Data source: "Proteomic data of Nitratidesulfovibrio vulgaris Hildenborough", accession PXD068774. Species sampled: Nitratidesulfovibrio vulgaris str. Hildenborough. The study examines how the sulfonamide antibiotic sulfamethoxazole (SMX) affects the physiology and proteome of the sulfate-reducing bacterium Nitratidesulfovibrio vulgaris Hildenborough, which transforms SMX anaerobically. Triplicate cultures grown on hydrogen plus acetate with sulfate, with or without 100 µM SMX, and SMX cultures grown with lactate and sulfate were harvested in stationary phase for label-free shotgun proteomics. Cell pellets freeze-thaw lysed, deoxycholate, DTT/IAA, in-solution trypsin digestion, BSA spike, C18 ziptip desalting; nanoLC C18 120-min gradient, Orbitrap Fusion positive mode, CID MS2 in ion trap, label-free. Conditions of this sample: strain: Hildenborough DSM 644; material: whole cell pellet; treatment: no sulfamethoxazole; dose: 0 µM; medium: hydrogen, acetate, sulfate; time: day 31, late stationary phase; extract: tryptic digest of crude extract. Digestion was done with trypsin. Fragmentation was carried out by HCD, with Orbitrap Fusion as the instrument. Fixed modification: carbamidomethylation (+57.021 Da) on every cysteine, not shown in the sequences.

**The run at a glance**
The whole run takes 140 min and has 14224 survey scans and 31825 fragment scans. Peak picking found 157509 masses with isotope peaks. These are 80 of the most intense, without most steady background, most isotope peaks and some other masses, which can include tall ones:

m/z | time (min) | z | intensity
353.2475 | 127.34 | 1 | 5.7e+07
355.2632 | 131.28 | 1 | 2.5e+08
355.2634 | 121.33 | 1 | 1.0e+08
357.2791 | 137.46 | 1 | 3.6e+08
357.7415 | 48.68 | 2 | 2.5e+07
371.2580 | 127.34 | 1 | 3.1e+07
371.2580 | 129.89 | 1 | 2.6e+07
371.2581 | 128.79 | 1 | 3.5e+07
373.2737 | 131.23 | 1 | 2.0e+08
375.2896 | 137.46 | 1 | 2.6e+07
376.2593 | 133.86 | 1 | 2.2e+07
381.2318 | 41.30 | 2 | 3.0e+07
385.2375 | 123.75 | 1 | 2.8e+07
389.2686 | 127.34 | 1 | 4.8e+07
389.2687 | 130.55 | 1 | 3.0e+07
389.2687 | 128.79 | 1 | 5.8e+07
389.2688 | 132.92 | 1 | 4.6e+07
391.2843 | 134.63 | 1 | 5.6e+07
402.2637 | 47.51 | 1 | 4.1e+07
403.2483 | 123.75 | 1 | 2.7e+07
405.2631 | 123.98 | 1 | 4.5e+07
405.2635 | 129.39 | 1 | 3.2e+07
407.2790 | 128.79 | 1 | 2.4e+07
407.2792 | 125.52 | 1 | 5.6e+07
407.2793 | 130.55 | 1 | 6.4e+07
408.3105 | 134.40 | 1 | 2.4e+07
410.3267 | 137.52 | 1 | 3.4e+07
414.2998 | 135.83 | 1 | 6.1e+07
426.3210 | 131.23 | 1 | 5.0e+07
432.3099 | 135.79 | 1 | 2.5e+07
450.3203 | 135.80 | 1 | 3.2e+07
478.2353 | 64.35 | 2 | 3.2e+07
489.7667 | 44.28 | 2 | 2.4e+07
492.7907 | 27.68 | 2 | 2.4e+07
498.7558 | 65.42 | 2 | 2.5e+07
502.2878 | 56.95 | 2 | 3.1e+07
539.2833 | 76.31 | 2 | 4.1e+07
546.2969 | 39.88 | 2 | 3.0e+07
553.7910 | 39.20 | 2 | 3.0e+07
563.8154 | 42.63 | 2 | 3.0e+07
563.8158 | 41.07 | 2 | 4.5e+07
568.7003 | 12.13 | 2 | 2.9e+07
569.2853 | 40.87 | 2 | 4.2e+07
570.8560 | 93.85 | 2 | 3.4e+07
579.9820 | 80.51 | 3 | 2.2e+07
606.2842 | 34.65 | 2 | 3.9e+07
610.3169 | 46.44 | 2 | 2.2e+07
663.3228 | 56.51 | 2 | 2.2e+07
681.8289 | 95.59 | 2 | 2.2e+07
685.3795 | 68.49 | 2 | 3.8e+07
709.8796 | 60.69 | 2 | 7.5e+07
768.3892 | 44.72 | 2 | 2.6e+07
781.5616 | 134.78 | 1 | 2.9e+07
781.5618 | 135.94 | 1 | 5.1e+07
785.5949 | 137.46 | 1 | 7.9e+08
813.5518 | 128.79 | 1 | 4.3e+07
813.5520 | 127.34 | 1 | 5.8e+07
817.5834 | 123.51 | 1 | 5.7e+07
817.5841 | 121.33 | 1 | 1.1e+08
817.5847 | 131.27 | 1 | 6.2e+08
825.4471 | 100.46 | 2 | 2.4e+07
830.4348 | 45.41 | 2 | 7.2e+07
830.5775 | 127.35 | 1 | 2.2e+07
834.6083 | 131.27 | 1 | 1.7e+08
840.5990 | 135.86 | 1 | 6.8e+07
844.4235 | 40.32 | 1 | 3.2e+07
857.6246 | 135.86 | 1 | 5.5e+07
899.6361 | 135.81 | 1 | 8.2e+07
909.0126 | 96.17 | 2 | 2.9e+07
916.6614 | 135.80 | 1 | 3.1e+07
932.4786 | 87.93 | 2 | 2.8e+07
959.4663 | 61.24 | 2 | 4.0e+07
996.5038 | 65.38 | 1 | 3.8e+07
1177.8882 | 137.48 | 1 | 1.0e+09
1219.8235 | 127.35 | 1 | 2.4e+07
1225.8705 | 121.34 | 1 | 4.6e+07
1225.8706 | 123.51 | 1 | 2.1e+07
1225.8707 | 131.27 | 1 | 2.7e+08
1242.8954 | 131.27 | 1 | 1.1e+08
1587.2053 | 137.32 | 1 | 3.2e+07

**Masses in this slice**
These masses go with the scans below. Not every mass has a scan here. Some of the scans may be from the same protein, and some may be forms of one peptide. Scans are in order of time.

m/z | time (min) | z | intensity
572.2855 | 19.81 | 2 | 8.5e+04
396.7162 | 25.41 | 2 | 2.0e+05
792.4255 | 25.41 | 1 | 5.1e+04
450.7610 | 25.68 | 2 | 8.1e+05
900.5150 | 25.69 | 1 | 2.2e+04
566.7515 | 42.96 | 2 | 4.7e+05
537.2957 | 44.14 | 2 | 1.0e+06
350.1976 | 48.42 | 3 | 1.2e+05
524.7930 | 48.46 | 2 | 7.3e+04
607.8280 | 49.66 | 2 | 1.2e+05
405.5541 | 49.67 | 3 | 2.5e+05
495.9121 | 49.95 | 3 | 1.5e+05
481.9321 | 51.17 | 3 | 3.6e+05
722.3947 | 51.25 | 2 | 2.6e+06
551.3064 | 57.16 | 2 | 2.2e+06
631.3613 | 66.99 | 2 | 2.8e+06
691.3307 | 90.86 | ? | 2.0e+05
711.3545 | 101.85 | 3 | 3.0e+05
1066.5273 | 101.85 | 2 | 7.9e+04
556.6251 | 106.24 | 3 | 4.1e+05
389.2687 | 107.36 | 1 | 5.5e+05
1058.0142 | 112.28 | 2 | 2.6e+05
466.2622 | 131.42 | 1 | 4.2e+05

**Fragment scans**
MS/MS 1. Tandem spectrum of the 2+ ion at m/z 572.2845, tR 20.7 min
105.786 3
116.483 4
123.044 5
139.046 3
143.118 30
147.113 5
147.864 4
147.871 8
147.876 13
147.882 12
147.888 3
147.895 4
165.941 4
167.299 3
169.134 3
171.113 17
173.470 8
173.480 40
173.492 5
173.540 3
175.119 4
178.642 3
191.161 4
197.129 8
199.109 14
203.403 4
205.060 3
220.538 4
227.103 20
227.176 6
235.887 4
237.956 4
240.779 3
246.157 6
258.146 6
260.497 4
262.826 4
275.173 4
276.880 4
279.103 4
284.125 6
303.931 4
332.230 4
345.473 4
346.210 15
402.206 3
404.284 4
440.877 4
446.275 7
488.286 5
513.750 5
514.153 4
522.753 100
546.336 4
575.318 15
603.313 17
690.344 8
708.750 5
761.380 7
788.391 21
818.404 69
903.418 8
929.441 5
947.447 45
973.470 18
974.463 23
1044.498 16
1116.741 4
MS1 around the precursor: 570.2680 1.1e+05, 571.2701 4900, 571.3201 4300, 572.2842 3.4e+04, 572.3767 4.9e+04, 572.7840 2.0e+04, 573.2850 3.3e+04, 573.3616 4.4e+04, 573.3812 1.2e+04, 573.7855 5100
Hits: {"VPEGADEATVR": "firm"}
Peak labels:
m/z 169.134: a2+
m/z 175.119: y1+
m/z 197.129: b2+
m/z 199.109: internal-PE-CO
m/z 227.103: internal-PE
m/z 284.125: internal-PEG
m/z 446.275: y4+
m/z 513.750: y10-H2O++
m/z 522.753: y10++
m/z 575.318: y5+
m/z 690.344: y6+
m/z 761.380: y7+
m/z 818.404: y8+
m/z 929.441: y9-H2O+
m/z 947.447: y9+
m/z 1044.498: y10+

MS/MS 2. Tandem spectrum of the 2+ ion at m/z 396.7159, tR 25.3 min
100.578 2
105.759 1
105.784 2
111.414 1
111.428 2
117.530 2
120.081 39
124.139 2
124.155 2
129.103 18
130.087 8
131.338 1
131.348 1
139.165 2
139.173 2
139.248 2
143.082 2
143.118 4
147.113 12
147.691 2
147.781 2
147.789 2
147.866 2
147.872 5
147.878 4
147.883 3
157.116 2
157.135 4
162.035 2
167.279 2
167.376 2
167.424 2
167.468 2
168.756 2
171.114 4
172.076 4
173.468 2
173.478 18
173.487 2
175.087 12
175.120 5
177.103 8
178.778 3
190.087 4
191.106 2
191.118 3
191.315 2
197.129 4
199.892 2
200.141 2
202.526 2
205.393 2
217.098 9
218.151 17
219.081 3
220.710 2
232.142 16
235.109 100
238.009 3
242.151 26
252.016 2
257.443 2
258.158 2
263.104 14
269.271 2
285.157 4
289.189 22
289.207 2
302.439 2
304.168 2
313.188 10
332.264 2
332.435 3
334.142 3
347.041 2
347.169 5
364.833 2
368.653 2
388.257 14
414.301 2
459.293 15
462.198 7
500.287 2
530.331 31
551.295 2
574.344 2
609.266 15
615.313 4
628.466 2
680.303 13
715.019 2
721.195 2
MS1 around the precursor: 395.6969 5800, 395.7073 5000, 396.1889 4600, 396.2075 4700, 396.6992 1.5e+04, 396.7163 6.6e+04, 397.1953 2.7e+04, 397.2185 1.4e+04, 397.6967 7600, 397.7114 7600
Hits: {"DFAAVAAK": "firm"}
Peak labels:
m/z 120.081: Imm-F
m/z 129.103: y1-H2O+
m/z 130.087: y1-NH3+
m/z 143.082: internal-AA
m/z 143.118: internal-AV-CO
m/z 147.113: y1+
m/z 171.114: internal-AV
m/z 200.141: y2-H2O+
m/z 218.151: y2+
m/z 235.109: a2+
m/z 242.151: internal-AAV
m/z 263.104: b2+
m/z 289.189: y3+
m/z 313.188: internal-AAVA
m/z 334.142: b3+
m/z 388.257: y4+
m/z 459.293: y5+
m/z 530.331: y6+

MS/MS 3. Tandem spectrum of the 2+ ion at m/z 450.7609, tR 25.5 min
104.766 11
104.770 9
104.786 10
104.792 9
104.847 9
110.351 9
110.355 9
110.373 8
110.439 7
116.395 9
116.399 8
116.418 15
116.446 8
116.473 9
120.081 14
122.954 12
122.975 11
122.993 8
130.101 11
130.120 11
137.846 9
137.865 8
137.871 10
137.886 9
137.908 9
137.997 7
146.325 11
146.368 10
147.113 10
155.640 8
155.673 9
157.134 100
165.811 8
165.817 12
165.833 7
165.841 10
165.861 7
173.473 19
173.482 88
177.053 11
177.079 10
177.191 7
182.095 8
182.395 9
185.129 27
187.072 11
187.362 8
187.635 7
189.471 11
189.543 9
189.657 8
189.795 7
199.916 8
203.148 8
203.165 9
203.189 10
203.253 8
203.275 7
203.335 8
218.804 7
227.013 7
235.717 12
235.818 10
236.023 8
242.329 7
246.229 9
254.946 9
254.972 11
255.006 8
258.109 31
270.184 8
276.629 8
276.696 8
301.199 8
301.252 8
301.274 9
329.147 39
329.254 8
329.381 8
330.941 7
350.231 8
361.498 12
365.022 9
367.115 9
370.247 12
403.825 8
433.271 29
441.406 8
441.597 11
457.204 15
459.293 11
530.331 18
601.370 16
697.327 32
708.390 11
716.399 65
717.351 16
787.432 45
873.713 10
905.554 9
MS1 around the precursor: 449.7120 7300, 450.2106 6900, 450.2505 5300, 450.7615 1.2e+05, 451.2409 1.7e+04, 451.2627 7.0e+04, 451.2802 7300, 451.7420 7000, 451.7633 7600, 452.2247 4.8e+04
Hits: {"IADAAAQIK": "firm"}
Peak labels:
m/z 147.113: y1+
m/z 157.134: a2+
m/z 185.129: b2+
m/z 258.109: internal-ADA
m/z 329.147: internal-ADAA
m/z 370.247: y3-H2O+
m/z 459.293: y4+
m/z 530.331: y5+
m/z 601.370: y6+
m/z 716.399: y7+
m/z 787.432: y8+

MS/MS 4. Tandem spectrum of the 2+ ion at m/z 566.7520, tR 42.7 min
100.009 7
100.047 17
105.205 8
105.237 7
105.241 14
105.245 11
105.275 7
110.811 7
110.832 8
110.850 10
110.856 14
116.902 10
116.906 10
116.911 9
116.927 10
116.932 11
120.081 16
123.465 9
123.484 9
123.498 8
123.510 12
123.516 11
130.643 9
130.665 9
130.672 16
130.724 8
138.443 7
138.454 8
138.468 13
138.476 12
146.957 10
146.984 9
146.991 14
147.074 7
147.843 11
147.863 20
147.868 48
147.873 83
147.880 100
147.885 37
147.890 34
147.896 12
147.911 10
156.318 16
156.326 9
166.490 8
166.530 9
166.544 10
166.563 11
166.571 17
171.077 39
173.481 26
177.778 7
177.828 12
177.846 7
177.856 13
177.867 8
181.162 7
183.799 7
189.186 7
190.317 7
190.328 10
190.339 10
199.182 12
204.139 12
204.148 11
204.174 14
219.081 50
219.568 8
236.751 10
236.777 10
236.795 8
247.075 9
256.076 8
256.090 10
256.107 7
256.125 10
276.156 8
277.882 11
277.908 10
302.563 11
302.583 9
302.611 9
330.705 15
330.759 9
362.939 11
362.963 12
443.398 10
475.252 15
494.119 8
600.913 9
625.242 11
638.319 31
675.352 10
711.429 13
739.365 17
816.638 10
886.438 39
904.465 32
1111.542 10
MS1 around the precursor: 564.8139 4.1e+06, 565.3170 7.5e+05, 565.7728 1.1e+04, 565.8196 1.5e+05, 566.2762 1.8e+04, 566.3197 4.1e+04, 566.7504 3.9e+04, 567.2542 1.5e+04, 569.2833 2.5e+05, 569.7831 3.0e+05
Hits: {"DMFTYAQEK": "good"}
Peak labels:
m/z 120.081: Imm-F
m/z 219.081: a2+
m/z 247.075: b2+
m/z 276.156: y2+
m/z 475.252: y4+
m/z 638.319: y5+
m/z 739.365: y6+
m/z 886.438: y7+

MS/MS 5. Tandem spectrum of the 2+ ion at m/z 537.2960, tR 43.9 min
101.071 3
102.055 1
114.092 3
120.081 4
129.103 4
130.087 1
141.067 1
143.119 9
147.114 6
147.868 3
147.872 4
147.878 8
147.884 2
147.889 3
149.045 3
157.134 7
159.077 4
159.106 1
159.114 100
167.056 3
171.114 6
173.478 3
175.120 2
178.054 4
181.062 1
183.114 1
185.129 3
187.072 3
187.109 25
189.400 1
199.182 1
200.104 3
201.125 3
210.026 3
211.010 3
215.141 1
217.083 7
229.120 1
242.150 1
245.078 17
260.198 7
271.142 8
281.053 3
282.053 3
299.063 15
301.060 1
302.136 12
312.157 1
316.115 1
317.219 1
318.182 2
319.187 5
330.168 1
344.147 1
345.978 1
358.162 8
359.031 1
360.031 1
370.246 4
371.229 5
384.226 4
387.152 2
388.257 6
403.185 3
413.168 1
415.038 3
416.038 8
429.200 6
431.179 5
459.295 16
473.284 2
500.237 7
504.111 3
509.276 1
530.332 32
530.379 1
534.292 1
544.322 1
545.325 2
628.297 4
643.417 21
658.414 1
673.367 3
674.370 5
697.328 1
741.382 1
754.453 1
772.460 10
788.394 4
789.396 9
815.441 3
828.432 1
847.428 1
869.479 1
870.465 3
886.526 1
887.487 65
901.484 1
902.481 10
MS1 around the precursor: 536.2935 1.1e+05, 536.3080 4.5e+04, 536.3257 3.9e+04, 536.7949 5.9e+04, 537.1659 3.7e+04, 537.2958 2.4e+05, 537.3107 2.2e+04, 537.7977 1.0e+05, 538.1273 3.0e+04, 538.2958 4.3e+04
Hits: {"SVDEIAAQLK": "firm"}
Peak labels:
m/z 101.071: Imm-Q
m/z 102.055: Imm-E
m/z 129.103: y1-H2O+
m/z 130.087: y1-NH3+
m/z 147.114: y1+
m/z 157.134: internal-IA-CO
m/z 159.114: a2+
m/z 185.129: internal-IA
m/z 187.109: b2+
m/z 200.104: internal-AQ
m/z 217.083: internal-DE-CO
m/z 242.150: internal-QL
m/z 245.078: internal-DE
m/z 260.198: y2+
m/z 271.142: internal-AAQ
m/z 302.136: b3+
m/z 344.147: internal-VDE
m/z 358.162: internal-DEI
m/z 370.246: y3-H2O+
m/z 371.229: y3-NH3+
m/z 384.226: internal-IAAQ
m/z 388.257: y3+
m/z 403.185: a4+
m/z 413.168: b4-H2O+
m/z 429.200: internal-DEIA
m/z 431.179: b4+
m/z 459.295: y4+
m/z 530.332: y5+
m/z 643.417: y6+
m/z 754.453: y7-H2O+
m/z 772.460: y7+
m/z 869.479: y8-H2O+
m/z 870.465: y8-NH3+
m/z 887.487: y8+
Probable second peptide in the scan: AVLDEALQGR (2+), giving b2+ 171.114, y1+ 175.120, y4+ 473.284, y5+ 544.322, y6+ 673.367, y7+ 788.394, y8+ 901.484

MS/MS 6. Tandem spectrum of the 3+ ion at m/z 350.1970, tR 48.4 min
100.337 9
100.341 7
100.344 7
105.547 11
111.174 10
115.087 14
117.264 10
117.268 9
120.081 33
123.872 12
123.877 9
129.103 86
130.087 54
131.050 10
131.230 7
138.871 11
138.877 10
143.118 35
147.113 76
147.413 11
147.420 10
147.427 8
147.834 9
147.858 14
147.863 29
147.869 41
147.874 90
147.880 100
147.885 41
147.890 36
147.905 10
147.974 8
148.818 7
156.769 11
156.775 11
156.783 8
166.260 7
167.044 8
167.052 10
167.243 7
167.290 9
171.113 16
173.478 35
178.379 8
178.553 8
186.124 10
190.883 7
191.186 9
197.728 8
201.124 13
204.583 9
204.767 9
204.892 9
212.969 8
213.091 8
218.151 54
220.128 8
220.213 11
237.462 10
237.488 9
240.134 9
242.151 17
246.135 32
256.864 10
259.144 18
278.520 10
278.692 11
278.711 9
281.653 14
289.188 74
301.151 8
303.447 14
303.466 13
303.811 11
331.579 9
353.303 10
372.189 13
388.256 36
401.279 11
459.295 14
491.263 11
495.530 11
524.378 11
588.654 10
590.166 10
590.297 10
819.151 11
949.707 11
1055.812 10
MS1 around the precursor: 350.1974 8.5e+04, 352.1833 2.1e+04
Compared with scan 2, this peptide measures about 256.15 Da heavier. Recurring here: scan 2's y1+, y2+, y3+, y4+ and y5+. Shifted by that mass: that scan's b3+ to 590.297 (b6+ here).
Hits: {"AGKDFAAVAAK": "firm"}
Peak labels:
m/z 120.081: Imm-F
m/z 129.103: y1-H2O+
m/z 130.087: y1-NH3+
m/z 147.113: y1+
m/z 201.124: y2-NH3+
m/z 218.151: y2+
m/z 240.134: b3-NH3+
m/z 242.151: internal-AAV
m/z 289.188: y3+
m/z 301.151: internal-GKD
m/z 372.189: b4+
m/z 388.256: y4+
m/z 459.295: y5+
m/z 590.297: b6+

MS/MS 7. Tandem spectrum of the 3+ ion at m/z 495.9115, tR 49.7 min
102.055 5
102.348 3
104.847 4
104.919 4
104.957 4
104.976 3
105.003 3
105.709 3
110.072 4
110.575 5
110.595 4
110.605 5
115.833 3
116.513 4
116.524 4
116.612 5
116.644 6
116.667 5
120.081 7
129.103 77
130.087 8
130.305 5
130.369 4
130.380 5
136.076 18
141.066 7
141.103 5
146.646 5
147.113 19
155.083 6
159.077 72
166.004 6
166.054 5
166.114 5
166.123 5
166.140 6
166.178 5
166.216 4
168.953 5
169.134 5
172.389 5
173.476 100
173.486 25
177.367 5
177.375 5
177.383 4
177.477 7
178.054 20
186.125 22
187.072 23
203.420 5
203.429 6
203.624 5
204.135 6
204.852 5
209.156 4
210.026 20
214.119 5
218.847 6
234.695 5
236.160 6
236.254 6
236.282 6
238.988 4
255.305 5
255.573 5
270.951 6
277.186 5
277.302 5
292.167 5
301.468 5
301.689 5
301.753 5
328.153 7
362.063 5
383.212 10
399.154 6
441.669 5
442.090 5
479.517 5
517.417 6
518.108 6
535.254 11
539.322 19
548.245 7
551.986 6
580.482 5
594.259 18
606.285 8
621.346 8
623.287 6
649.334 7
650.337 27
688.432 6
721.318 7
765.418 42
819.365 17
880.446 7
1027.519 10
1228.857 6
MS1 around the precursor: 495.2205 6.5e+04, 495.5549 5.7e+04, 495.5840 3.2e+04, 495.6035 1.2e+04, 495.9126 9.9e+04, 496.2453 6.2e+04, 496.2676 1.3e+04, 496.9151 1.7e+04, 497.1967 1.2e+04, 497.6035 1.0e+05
Hits: {"DASGKFDPETYKK": "firm"}
Peak labels:
m/z 102.055: Imm-E
m/z 120.081: Imm-F
m/z 129.103: y1-H2O+
m/z 130.087: y1-NH3+
m/z 136.076: Imm-Y
m/z 147.113: y1+
m/z 159.077: a2+
m/z 187.072: b2+
m/z 328.153: internal-PET
m/z 383.212: y6++
m/z 539.322: y4+
m/z 606.285: b6+
m/z 650.337: y11++
m/z 721.318: b7+
m/z 765.418: y6+
m/z 880.446: y7+
m/z 1027.519: y8+

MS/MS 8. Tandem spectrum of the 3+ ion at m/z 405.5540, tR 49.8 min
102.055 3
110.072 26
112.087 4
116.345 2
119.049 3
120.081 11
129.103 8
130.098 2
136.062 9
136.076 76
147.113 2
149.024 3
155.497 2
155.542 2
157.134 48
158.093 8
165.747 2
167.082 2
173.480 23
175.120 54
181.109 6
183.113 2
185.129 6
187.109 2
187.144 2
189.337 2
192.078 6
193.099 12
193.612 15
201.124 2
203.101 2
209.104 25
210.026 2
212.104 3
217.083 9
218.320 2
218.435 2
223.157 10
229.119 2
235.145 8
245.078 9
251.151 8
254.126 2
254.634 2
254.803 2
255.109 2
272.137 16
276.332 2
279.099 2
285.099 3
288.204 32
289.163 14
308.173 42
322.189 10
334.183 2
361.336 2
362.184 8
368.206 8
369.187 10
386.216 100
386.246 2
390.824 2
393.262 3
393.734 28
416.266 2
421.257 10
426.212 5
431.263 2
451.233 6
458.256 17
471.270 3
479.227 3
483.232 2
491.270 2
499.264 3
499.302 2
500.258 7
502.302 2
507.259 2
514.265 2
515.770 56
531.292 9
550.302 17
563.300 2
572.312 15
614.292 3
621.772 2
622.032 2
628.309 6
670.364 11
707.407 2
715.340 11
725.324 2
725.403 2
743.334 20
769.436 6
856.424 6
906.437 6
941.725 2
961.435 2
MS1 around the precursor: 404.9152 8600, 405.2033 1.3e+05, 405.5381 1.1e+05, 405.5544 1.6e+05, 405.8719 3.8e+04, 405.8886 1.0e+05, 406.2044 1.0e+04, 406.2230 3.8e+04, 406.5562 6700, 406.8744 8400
Hits: {"ALDEVRNEIR": "firm"}
Peak labels:
m/z 102.055: Imm-E
m/z 112.087: Imm-R-NH3
m/z 157.134: a2+
m/z 158.093: y1-NH3+
m/z 175.120: y1+
m/z 185.129: b2+
m/z 288.204: y2+
m/z 393.734: y6++
m/z 458.256: y7++
m/z 499.264: internal-EVRN
m/z 507.259: y8-NH3++
m/z 514.265: y4-NH3+
m/z 515.770: y8++
m/z 531.292: y4+
m/z 572.312: y9++
m/z 670.364: y5-NH3+
m/z 769.436: y6-NH3+
Probable second peptide in the scan: VAHIEYDPNR (3+), giving y2+ 289.163, b3+ 308.173, y3+ 386.216, b4+ 421.257, b5+ 550.302, y7+ 906.437

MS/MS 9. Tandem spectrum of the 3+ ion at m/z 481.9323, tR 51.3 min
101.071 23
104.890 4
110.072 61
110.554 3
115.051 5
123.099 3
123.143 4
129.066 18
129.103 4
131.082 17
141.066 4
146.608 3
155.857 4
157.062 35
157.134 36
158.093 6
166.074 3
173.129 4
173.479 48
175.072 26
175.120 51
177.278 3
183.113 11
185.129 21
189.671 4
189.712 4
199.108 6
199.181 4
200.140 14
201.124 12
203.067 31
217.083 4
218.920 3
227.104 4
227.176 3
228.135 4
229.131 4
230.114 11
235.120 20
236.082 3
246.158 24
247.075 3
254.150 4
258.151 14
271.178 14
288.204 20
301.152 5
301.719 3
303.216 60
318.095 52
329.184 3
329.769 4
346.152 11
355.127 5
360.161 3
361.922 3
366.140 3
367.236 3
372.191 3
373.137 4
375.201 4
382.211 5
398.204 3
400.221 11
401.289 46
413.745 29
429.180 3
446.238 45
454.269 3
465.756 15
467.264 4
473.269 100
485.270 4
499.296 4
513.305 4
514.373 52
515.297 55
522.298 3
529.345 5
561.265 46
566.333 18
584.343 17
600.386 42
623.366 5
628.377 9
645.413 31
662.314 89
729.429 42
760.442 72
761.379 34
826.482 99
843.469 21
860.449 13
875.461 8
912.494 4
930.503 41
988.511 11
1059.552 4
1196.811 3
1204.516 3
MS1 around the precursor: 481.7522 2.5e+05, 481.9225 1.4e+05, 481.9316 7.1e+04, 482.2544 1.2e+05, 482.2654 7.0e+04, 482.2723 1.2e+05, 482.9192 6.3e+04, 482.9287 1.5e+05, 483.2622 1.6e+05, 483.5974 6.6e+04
Hits: {"ALVTAGAVVTDAEAR": "firm"}
Peak labels:
m/z 157.134: a2+
m/z 158.093: y1-NH3+
m/z 175.120: y1+
m/z 185.129: b2+
m/z 228.135: internal-GAV
m/z 229.131: y2-NH3+
m/z 230.114: internal-TAG
m/z 246.158: y2+
m/z 301.152: internal-TAGA
m/z 329.184: internal-VTAG
m/z 367.236: b4-H2O+
m/z 372.191: y7-H2O++
m/z 375.201: y3+
m/z 446.238: y4+
m/z 513.305: b6+
m/z 561.265: y5+
m/z 566.333: b7-H2O+
m/z 584.343: b7+
m/z 662.314: y6+
m/z 761.379: y7+
m/z 860.449: y8+
m/z 988.511: y10+
m/z 1059.552: y11+
Probable second peptide in the scan: HPEALQLR (2+), giving b2+ 235.120, y2+ 288.204, y4+ 529.345, y5+ 600.386, y6+ 729.429, y7+ 826.482

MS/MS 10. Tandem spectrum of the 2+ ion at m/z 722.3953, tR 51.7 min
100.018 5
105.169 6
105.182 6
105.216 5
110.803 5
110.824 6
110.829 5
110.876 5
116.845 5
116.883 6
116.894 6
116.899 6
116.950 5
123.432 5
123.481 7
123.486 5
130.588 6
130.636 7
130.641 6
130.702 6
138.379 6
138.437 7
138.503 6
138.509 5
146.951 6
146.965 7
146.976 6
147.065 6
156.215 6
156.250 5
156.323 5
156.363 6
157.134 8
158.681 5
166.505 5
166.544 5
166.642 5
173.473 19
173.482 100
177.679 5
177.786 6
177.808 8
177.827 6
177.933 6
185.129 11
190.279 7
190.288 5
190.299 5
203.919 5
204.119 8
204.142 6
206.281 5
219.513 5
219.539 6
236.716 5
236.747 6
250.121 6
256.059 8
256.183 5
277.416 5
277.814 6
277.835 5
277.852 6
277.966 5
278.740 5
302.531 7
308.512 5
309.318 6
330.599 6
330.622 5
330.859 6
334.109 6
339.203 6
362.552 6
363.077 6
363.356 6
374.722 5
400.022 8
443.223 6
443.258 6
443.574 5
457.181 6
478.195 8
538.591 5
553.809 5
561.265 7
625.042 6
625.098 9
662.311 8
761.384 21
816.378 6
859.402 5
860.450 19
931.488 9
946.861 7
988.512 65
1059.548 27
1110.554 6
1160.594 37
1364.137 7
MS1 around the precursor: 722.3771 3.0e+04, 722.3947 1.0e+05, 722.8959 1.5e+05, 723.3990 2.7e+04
Same neutral mass as scan 9, in a different charge state and at about the same time. Shared peaks include that scan's b2+, y5+, y6+, y7+, y8+, y10+ and y11+.
Hits: {"ALVTAGAVVTDAEAR": "firm"}
Peak labels:
m/z 157.134: a2+
m/z 185.129: b2+
m/z 561.265: y5+
m/z 662.311: y6+
m/z 761.384: y7+
m/z 860.450: y8+
m/z 931.488: y9+
m/z 988.512: y10+
m/z 1059.548: y11+
m/z 1160.594: y12+

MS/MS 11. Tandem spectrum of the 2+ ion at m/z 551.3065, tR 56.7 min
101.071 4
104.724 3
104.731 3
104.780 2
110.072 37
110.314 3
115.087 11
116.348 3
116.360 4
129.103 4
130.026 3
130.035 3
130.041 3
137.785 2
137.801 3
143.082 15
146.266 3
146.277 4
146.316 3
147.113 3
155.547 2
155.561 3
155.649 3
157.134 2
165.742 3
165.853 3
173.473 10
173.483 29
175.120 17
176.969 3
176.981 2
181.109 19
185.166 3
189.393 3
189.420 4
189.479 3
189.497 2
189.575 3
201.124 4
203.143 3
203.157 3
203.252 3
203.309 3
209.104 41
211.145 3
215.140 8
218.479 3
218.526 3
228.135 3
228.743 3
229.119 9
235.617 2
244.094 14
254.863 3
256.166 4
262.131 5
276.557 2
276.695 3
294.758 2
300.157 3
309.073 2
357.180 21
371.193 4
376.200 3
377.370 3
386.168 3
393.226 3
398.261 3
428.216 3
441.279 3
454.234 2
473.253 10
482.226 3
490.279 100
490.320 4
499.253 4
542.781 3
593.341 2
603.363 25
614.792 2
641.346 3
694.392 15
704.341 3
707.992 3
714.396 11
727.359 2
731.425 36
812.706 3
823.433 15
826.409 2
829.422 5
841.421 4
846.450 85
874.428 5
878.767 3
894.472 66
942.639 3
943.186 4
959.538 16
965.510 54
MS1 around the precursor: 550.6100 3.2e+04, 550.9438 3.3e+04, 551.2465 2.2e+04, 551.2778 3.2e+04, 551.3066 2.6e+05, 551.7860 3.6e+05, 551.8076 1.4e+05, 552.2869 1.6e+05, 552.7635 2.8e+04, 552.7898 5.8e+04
Hits: {"AAIDQIPAFR": "firm"}
Peak labels:
m/z 101.071: Imm-Q
m/z 115.087: a2+
m/z 143.082: b2+
m/z 175.120: y1+
m/z 256.166: b3+
m/z 300.157: internal-AID
m/z 357.180: internal-IDQ
m/z 371.193: b4+
m/z 376.200: y3-NH3+
m/z 393.226: y3+
m/z 428.216: internal-AIDQ
m/z 454.234: internal-DQIP
m/z 473.253: y4-NH3+
m/z 482.226: b5-NH3+
m/z 490.279: y4+
m/z 499.253: b5+
m/z 603.363: y5+
m/z 714.396: y6-NH3+
m/z 731.425: y6+
m/z 829.422: y7-NH3+
m/z 846.450: y7+
m/z 959.538: y8+
Probable second peptide in the scan: HAAETSIFAR (2+), giving b2+ 209.104, y5+ 593.341, y6+ 694.392, y7+ 823.433, y8+ 894.472, y9+ 965.510

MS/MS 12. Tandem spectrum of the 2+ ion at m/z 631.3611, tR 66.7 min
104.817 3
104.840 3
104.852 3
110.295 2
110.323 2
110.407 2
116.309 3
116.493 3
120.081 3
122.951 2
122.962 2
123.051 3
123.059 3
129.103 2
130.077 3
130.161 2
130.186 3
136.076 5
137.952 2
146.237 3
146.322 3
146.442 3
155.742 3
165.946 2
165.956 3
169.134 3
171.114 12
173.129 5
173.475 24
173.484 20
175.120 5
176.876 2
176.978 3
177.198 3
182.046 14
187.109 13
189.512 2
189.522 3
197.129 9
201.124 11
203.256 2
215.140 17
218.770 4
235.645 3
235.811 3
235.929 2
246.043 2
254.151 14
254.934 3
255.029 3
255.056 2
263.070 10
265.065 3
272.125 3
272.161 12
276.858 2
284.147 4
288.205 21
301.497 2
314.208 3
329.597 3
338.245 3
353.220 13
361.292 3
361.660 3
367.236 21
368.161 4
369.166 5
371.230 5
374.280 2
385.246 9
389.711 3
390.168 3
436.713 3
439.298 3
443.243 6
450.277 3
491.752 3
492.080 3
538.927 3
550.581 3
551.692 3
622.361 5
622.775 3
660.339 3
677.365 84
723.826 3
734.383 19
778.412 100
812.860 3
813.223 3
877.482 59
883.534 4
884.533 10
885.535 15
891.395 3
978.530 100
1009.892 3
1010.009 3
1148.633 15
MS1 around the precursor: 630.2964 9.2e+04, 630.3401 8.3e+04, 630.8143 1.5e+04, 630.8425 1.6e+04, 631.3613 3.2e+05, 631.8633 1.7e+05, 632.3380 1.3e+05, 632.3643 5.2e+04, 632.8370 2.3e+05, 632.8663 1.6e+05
Hits: {"LGITVTPYELR": "firm"}
Peak labels:
m/z 136.076: Imm-Y
m/z 171.114: b2+
m/z 173.129: internal-TV-CO
m/z 175.120: y1+
m/z 197.129: internal-IT-H2O
m/z 201.124: internal-TV
m/z 215.140: internal-IT
m/z 254.151: internal-GIT-H2O
m/z 272.161: internal-GIT
m/z 288.205: y2+
m/z 314.208: internal-ITV
m/z 367.236: b4-H2O+
m/z 371.230: internal-GITV
m/z 385.246: b4+
m/z 389.711: y6++
m/z 390.168: internal-PYE
m/z 622.361: parent-H2O++
m/z 660.339: y5-NH3+
m/z 677.365: y5+
m/z 778.412: y6+
m/z 877.482: y7+
m/z 978.530: y8+
m/z 1148.633: y10+

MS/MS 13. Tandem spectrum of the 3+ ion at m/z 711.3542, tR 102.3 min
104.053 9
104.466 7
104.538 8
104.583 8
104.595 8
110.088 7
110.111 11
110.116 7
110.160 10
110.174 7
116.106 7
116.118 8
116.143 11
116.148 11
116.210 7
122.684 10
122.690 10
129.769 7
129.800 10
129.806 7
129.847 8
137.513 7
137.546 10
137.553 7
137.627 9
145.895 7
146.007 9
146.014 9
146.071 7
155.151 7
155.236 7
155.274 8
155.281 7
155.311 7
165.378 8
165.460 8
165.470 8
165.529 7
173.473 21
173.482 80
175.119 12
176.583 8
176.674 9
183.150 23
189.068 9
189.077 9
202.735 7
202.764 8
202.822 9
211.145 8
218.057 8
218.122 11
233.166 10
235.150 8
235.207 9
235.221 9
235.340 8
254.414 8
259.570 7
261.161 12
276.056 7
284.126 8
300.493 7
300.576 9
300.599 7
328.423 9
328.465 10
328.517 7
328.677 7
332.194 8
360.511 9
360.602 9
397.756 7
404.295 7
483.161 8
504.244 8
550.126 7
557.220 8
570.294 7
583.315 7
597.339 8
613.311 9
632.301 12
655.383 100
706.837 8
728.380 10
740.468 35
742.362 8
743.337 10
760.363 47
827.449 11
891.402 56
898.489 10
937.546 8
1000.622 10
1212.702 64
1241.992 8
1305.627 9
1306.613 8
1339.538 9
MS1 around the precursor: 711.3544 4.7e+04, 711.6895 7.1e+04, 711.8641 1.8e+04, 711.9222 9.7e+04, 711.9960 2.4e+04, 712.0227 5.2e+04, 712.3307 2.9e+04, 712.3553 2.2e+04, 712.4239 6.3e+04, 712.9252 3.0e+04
Hits: {"QVLQQMVAETLMQQEAER": "firm"}
Peak labels:
m/z 104.053: Imm-M
m/z 175.119: y1+
m/z 504.244: y4+
m/z 597.339: b5+
m/z 632.301: y5+
m/z 728.380: b6+
m/z 743.337: y6-NH3+
m/z 760.363: y6+
m/z 827.449: b7+
m/z 891.402: y7+
m/z 898.489: b8+
m/z 1305.627: y11+
Probable second peptide in the scan: LPPDFIPVLVGQK (2+), giving b2+ 211.145, y3+ 332.194, b5+ 570.294, y7+ 740.468, y9+ 1000.622, y11+ 1212.702

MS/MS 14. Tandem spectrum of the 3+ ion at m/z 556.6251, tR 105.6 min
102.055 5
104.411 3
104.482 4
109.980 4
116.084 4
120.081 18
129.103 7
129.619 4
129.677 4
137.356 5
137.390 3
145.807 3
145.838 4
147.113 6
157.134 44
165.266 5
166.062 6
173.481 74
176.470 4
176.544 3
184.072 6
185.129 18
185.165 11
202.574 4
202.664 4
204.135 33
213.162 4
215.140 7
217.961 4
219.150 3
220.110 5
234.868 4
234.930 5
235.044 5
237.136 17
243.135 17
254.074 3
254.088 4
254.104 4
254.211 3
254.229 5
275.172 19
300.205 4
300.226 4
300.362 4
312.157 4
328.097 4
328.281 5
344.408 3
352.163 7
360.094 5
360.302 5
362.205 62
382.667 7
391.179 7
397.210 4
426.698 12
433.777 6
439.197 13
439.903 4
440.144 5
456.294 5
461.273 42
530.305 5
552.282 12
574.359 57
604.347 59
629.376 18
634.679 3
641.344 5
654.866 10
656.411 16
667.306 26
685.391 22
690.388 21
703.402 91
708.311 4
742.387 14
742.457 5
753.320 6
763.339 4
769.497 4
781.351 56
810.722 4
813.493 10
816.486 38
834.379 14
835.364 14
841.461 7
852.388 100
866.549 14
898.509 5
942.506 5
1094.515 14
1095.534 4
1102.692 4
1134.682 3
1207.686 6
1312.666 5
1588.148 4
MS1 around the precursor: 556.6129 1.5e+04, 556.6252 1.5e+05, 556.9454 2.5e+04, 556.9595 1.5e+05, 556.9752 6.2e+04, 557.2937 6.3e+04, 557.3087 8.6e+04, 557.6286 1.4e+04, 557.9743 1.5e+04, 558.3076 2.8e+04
Hits: {"VHDSLDNALELVSAGK": "firm"}
Peak labels:
m/z 102.055: Imm-E
m/z 129.103: y1-H2O+
m/z 147.113: y1+
m/z 157.134: internal-AL-CO
m/z 185.129: internal-AL
m/z 185.165: internal-LV-CO
m/z 204.135: y2+
m/z 213.162: internal-LV
m/z 215.140: internal-LE-CO
m/z 237.136: b2+
m/z 243.135: internal-LE
m/z 275.172: y3+
m/z 352.163: b3+
m/z 362.205: y4+
m/z 382.667: b7-NH3++
m/z 391.179: b7++
m/z 426.698: b8++
m/z 439.197: b4+
m/z 461.273: y5+
m/z 552.282: b5+
m/z 574.359: y6+
m/z 667.306: b6+
m/z 685.391: y7-H2O+
m/z 703.402: y7+
m/z 763.339: b7-H2O+
m/z 781.351: b7+
m/z 816.486: y8+
m/z 834.379: b8-H2O+
m/z 835.364: b8-NH3+
m/z 852.388: b8+
m/z 1094.515: b10+

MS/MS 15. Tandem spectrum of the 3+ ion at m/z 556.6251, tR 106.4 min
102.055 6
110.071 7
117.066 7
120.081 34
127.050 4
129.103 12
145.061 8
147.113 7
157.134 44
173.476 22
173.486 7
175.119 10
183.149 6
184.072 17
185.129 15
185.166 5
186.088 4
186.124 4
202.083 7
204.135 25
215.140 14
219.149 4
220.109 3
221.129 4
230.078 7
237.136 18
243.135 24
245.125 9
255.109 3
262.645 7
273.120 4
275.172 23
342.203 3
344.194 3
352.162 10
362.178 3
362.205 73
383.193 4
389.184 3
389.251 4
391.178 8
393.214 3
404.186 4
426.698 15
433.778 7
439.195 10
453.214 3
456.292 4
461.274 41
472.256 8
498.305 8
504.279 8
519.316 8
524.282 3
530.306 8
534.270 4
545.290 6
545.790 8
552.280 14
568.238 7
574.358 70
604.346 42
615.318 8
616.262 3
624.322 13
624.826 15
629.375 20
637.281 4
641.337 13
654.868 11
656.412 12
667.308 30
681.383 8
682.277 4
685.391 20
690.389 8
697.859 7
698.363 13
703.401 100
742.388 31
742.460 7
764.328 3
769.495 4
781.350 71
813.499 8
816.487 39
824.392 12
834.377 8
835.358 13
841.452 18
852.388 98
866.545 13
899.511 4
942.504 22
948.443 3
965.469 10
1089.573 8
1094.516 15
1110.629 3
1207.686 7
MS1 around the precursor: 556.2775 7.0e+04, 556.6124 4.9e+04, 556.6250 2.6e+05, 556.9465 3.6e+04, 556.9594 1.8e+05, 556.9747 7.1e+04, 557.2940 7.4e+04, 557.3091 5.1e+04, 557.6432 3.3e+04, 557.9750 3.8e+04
Same precursor as scan 14. Shared peaks include that scan's y1+, y2+, y3+, y4+, y5+, y6+, y7+ and y8+.
Hits: {"VHDSLDNALELVSAGK": "firm"}
Peak labels:
m/z 102.055: Imm-E
m/z 110.071: Imm-H
m/z 129.103: y1-H2O+
m/z 147.113: y1+
m/z 157.134: internal-AL-CO
m/z 185.129: internal-AL
m/z 186.088: internal-NA
m/z 186.124: y2-H2O+
m/z 204.135: y2+
m/z 215.140: internal-LE-CO
m/z 230.078: internal-DN
m/z 237.136: b2+
m/z 243.135: internal-LE
m/z 275.172: y3+
m/z 342.203: internal-ELV
m/z 344.194: y4-H2O+
m/z 352.162: b3+
m/z 362.205: y4+
m/z 391.178: b7++
m/z 426.698: b8++
m/z 439.195: b4+
m/z 453.214: internal-HDSL
m/z 461.274: y5+
m/z 524.282: a5+
m/z 534.270: b5-H2O+
m/z 552.280: b5+
m/z 574.358: y6+
m/z 667.308: b6+
m/z 685.391: y7-H2O+
m/z 703.401: y7+
m/z 764.328: b7-NH3+
m/z 781.350: b7+
m/z 816.487: y8+
m/z 824.392: a8+
m/z 834.377: b8-H2O+
m/z 835.358: b8-NH3+
m/z 852.388: b8+
m/z 948.443: b9-NH3+
m/z 965.469: b9+
m/z 1094.516: b10+
Probable second peptide in the scan: GSGAFGTFTVTHDITR (3+), giving b2+ 145.061, y1+ 175.119, b3+ 202.083, b4+ 273.120, y3+ 389.251, y4+ 504.279, y5+ 641.337, y6+ 742.388, y7+ 841.452, y8+ 942.504, y9+ 1089.573

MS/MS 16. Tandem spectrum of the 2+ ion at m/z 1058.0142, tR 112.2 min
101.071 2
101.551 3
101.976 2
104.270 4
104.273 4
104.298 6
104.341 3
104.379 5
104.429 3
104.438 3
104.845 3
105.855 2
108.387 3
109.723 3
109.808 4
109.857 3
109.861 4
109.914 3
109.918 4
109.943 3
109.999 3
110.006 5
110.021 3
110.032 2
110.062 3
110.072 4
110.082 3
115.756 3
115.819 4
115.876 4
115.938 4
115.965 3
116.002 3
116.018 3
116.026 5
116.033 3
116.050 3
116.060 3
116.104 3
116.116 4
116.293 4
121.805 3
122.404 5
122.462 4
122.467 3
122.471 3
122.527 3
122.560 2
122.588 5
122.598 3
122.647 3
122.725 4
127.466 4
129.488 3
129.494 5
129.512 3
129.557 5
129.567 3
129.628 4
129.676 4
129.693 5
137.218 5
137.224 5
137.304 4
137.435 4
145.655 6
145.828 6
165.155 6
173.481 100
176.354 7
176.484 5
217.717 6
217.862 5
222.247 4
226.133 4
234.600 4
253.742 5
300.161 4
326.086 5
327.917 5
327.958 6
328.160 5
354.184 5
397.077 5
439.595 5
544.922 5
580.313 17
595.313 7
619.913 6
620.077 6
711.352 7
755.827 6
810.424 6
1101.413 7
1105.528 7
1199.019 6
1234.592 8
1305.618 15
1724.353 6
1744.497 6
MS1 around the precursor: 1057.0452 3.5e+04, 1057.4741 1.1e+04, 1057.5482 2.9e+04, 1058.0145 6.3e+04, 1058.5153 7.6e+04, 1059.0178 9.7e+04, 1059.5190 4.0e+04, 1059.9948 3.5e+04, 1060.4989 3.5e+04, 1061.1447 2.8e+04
Relative to scan 13, the neutral mass is about 17.03 Da lighter. Shared peaks include scan 13's y11+. Moved by the same mass: scan 13's b5+ to 580.313, b6+ to 711.352, b7+ to 810.424.
Hits: {"[Gln->pyro-Glu]-QVLQQMVAETLMQQEAER": "good"}
Peak labels:
m/z 101.071: Imm-Q
m/z 580.313: b5+
m/z 711.352: b6+
m/z 810.424: b7+
m/z 1105.528: y9+
m/z 1234.592: y10+
m/z 1305.618: y11+

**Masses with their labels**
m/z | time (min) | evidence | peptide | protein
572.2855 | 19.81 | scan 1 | VPEGADEATVR | Periplasmic chaperone PpiD (Q72D64)
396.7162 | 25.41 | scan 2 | DFAAVAAK | Periplasmic chaperone PpiD (Q72D64)
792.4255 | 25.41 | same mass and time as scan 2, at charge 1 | DFAAVAAK | Periplasmic chaperone PpiD (Q72D64)
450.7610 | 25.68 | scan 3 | IADAAAQIK | Periplasmic chaperone PpiD (Q72D64)
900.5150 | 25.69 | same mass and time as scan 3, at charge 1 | IADAAAQIK | Periplasmic chaperone PpiD (Q72D64)
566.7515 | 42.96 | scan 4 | DMFTYAQEK | Periplasmic chaperone PpiD (Q72D64)
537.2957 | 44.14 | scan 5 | SVDEIAAQLK | Periplasmic chaperone PpiD (Q72D64)
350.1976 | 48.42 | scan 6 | AGKDFAAVAAK | Periplasmic chaperone PpiD (Q72D64)
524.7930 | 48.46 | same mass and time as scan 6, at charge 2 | AGKDFAAVAAK | Periplasmic chaperone PpiD (Q72D64)
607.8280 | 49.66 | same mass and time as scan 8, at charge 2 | ALDEVRNEIR | Periplasmic chaperone PpiD (Q72D64)
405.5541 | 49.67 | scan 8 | ALDEVRNEIR | Periplasmic chaperone PpiD (Q72D64)
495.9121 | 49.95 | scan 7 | DASGKFDPETYKK | Periplasmic chaperone PpiD (Q72D64)
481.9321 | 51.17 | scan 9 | ALVTAGAVVTDAEAR | Periplasmic chaperone PpiD (Q72D64)
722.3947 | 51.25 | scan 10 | ALVTAGAVVTDAEAR | Periplasmic chaperone PpiD (Q72D64)
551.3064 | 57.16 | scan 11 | AAIDQIPAFR | Periplasmic chaperone PpiD (Q72D64)
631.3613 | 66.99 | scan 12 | LGITVTPYELR | Periplasmic chaperone PpiD (Q72D64)
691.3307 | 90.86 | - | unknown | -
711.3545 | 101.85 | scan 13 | QVLQQMVAETLMQQEAER | Periplasmic chaperone PpiD (Q72D64)
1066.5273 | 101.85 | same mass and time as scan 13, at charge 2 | QVLQQMVAETLMQQEAER | Periplasmic chaperone PpiD (Q72D64)
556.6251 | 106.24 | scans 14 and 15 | VHDSLDNALELVSAGK | Periplasmic chaperone PpiD (Q72D64)
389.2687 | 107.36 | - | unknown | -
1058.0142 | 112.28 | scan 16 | [Gln->pyro-Glu]-QVLQQMVAETLMQQEAER | Periplasmic chaperone PpiD (Q72D64)
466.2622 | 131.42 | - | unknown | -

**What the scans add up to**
- Scans 1, 2, 3, 4, 5, 6, 7, 8, 9, 10, 11, 12, 13, 14, 15 and 16: 13 peptides of Periplasmic chaperone PpiD (DVU_1065, Q72D64). These scans cover residues 85-136, 163-186, 277-287, 293-312, 374-383 and 395-420 of its 629 residues.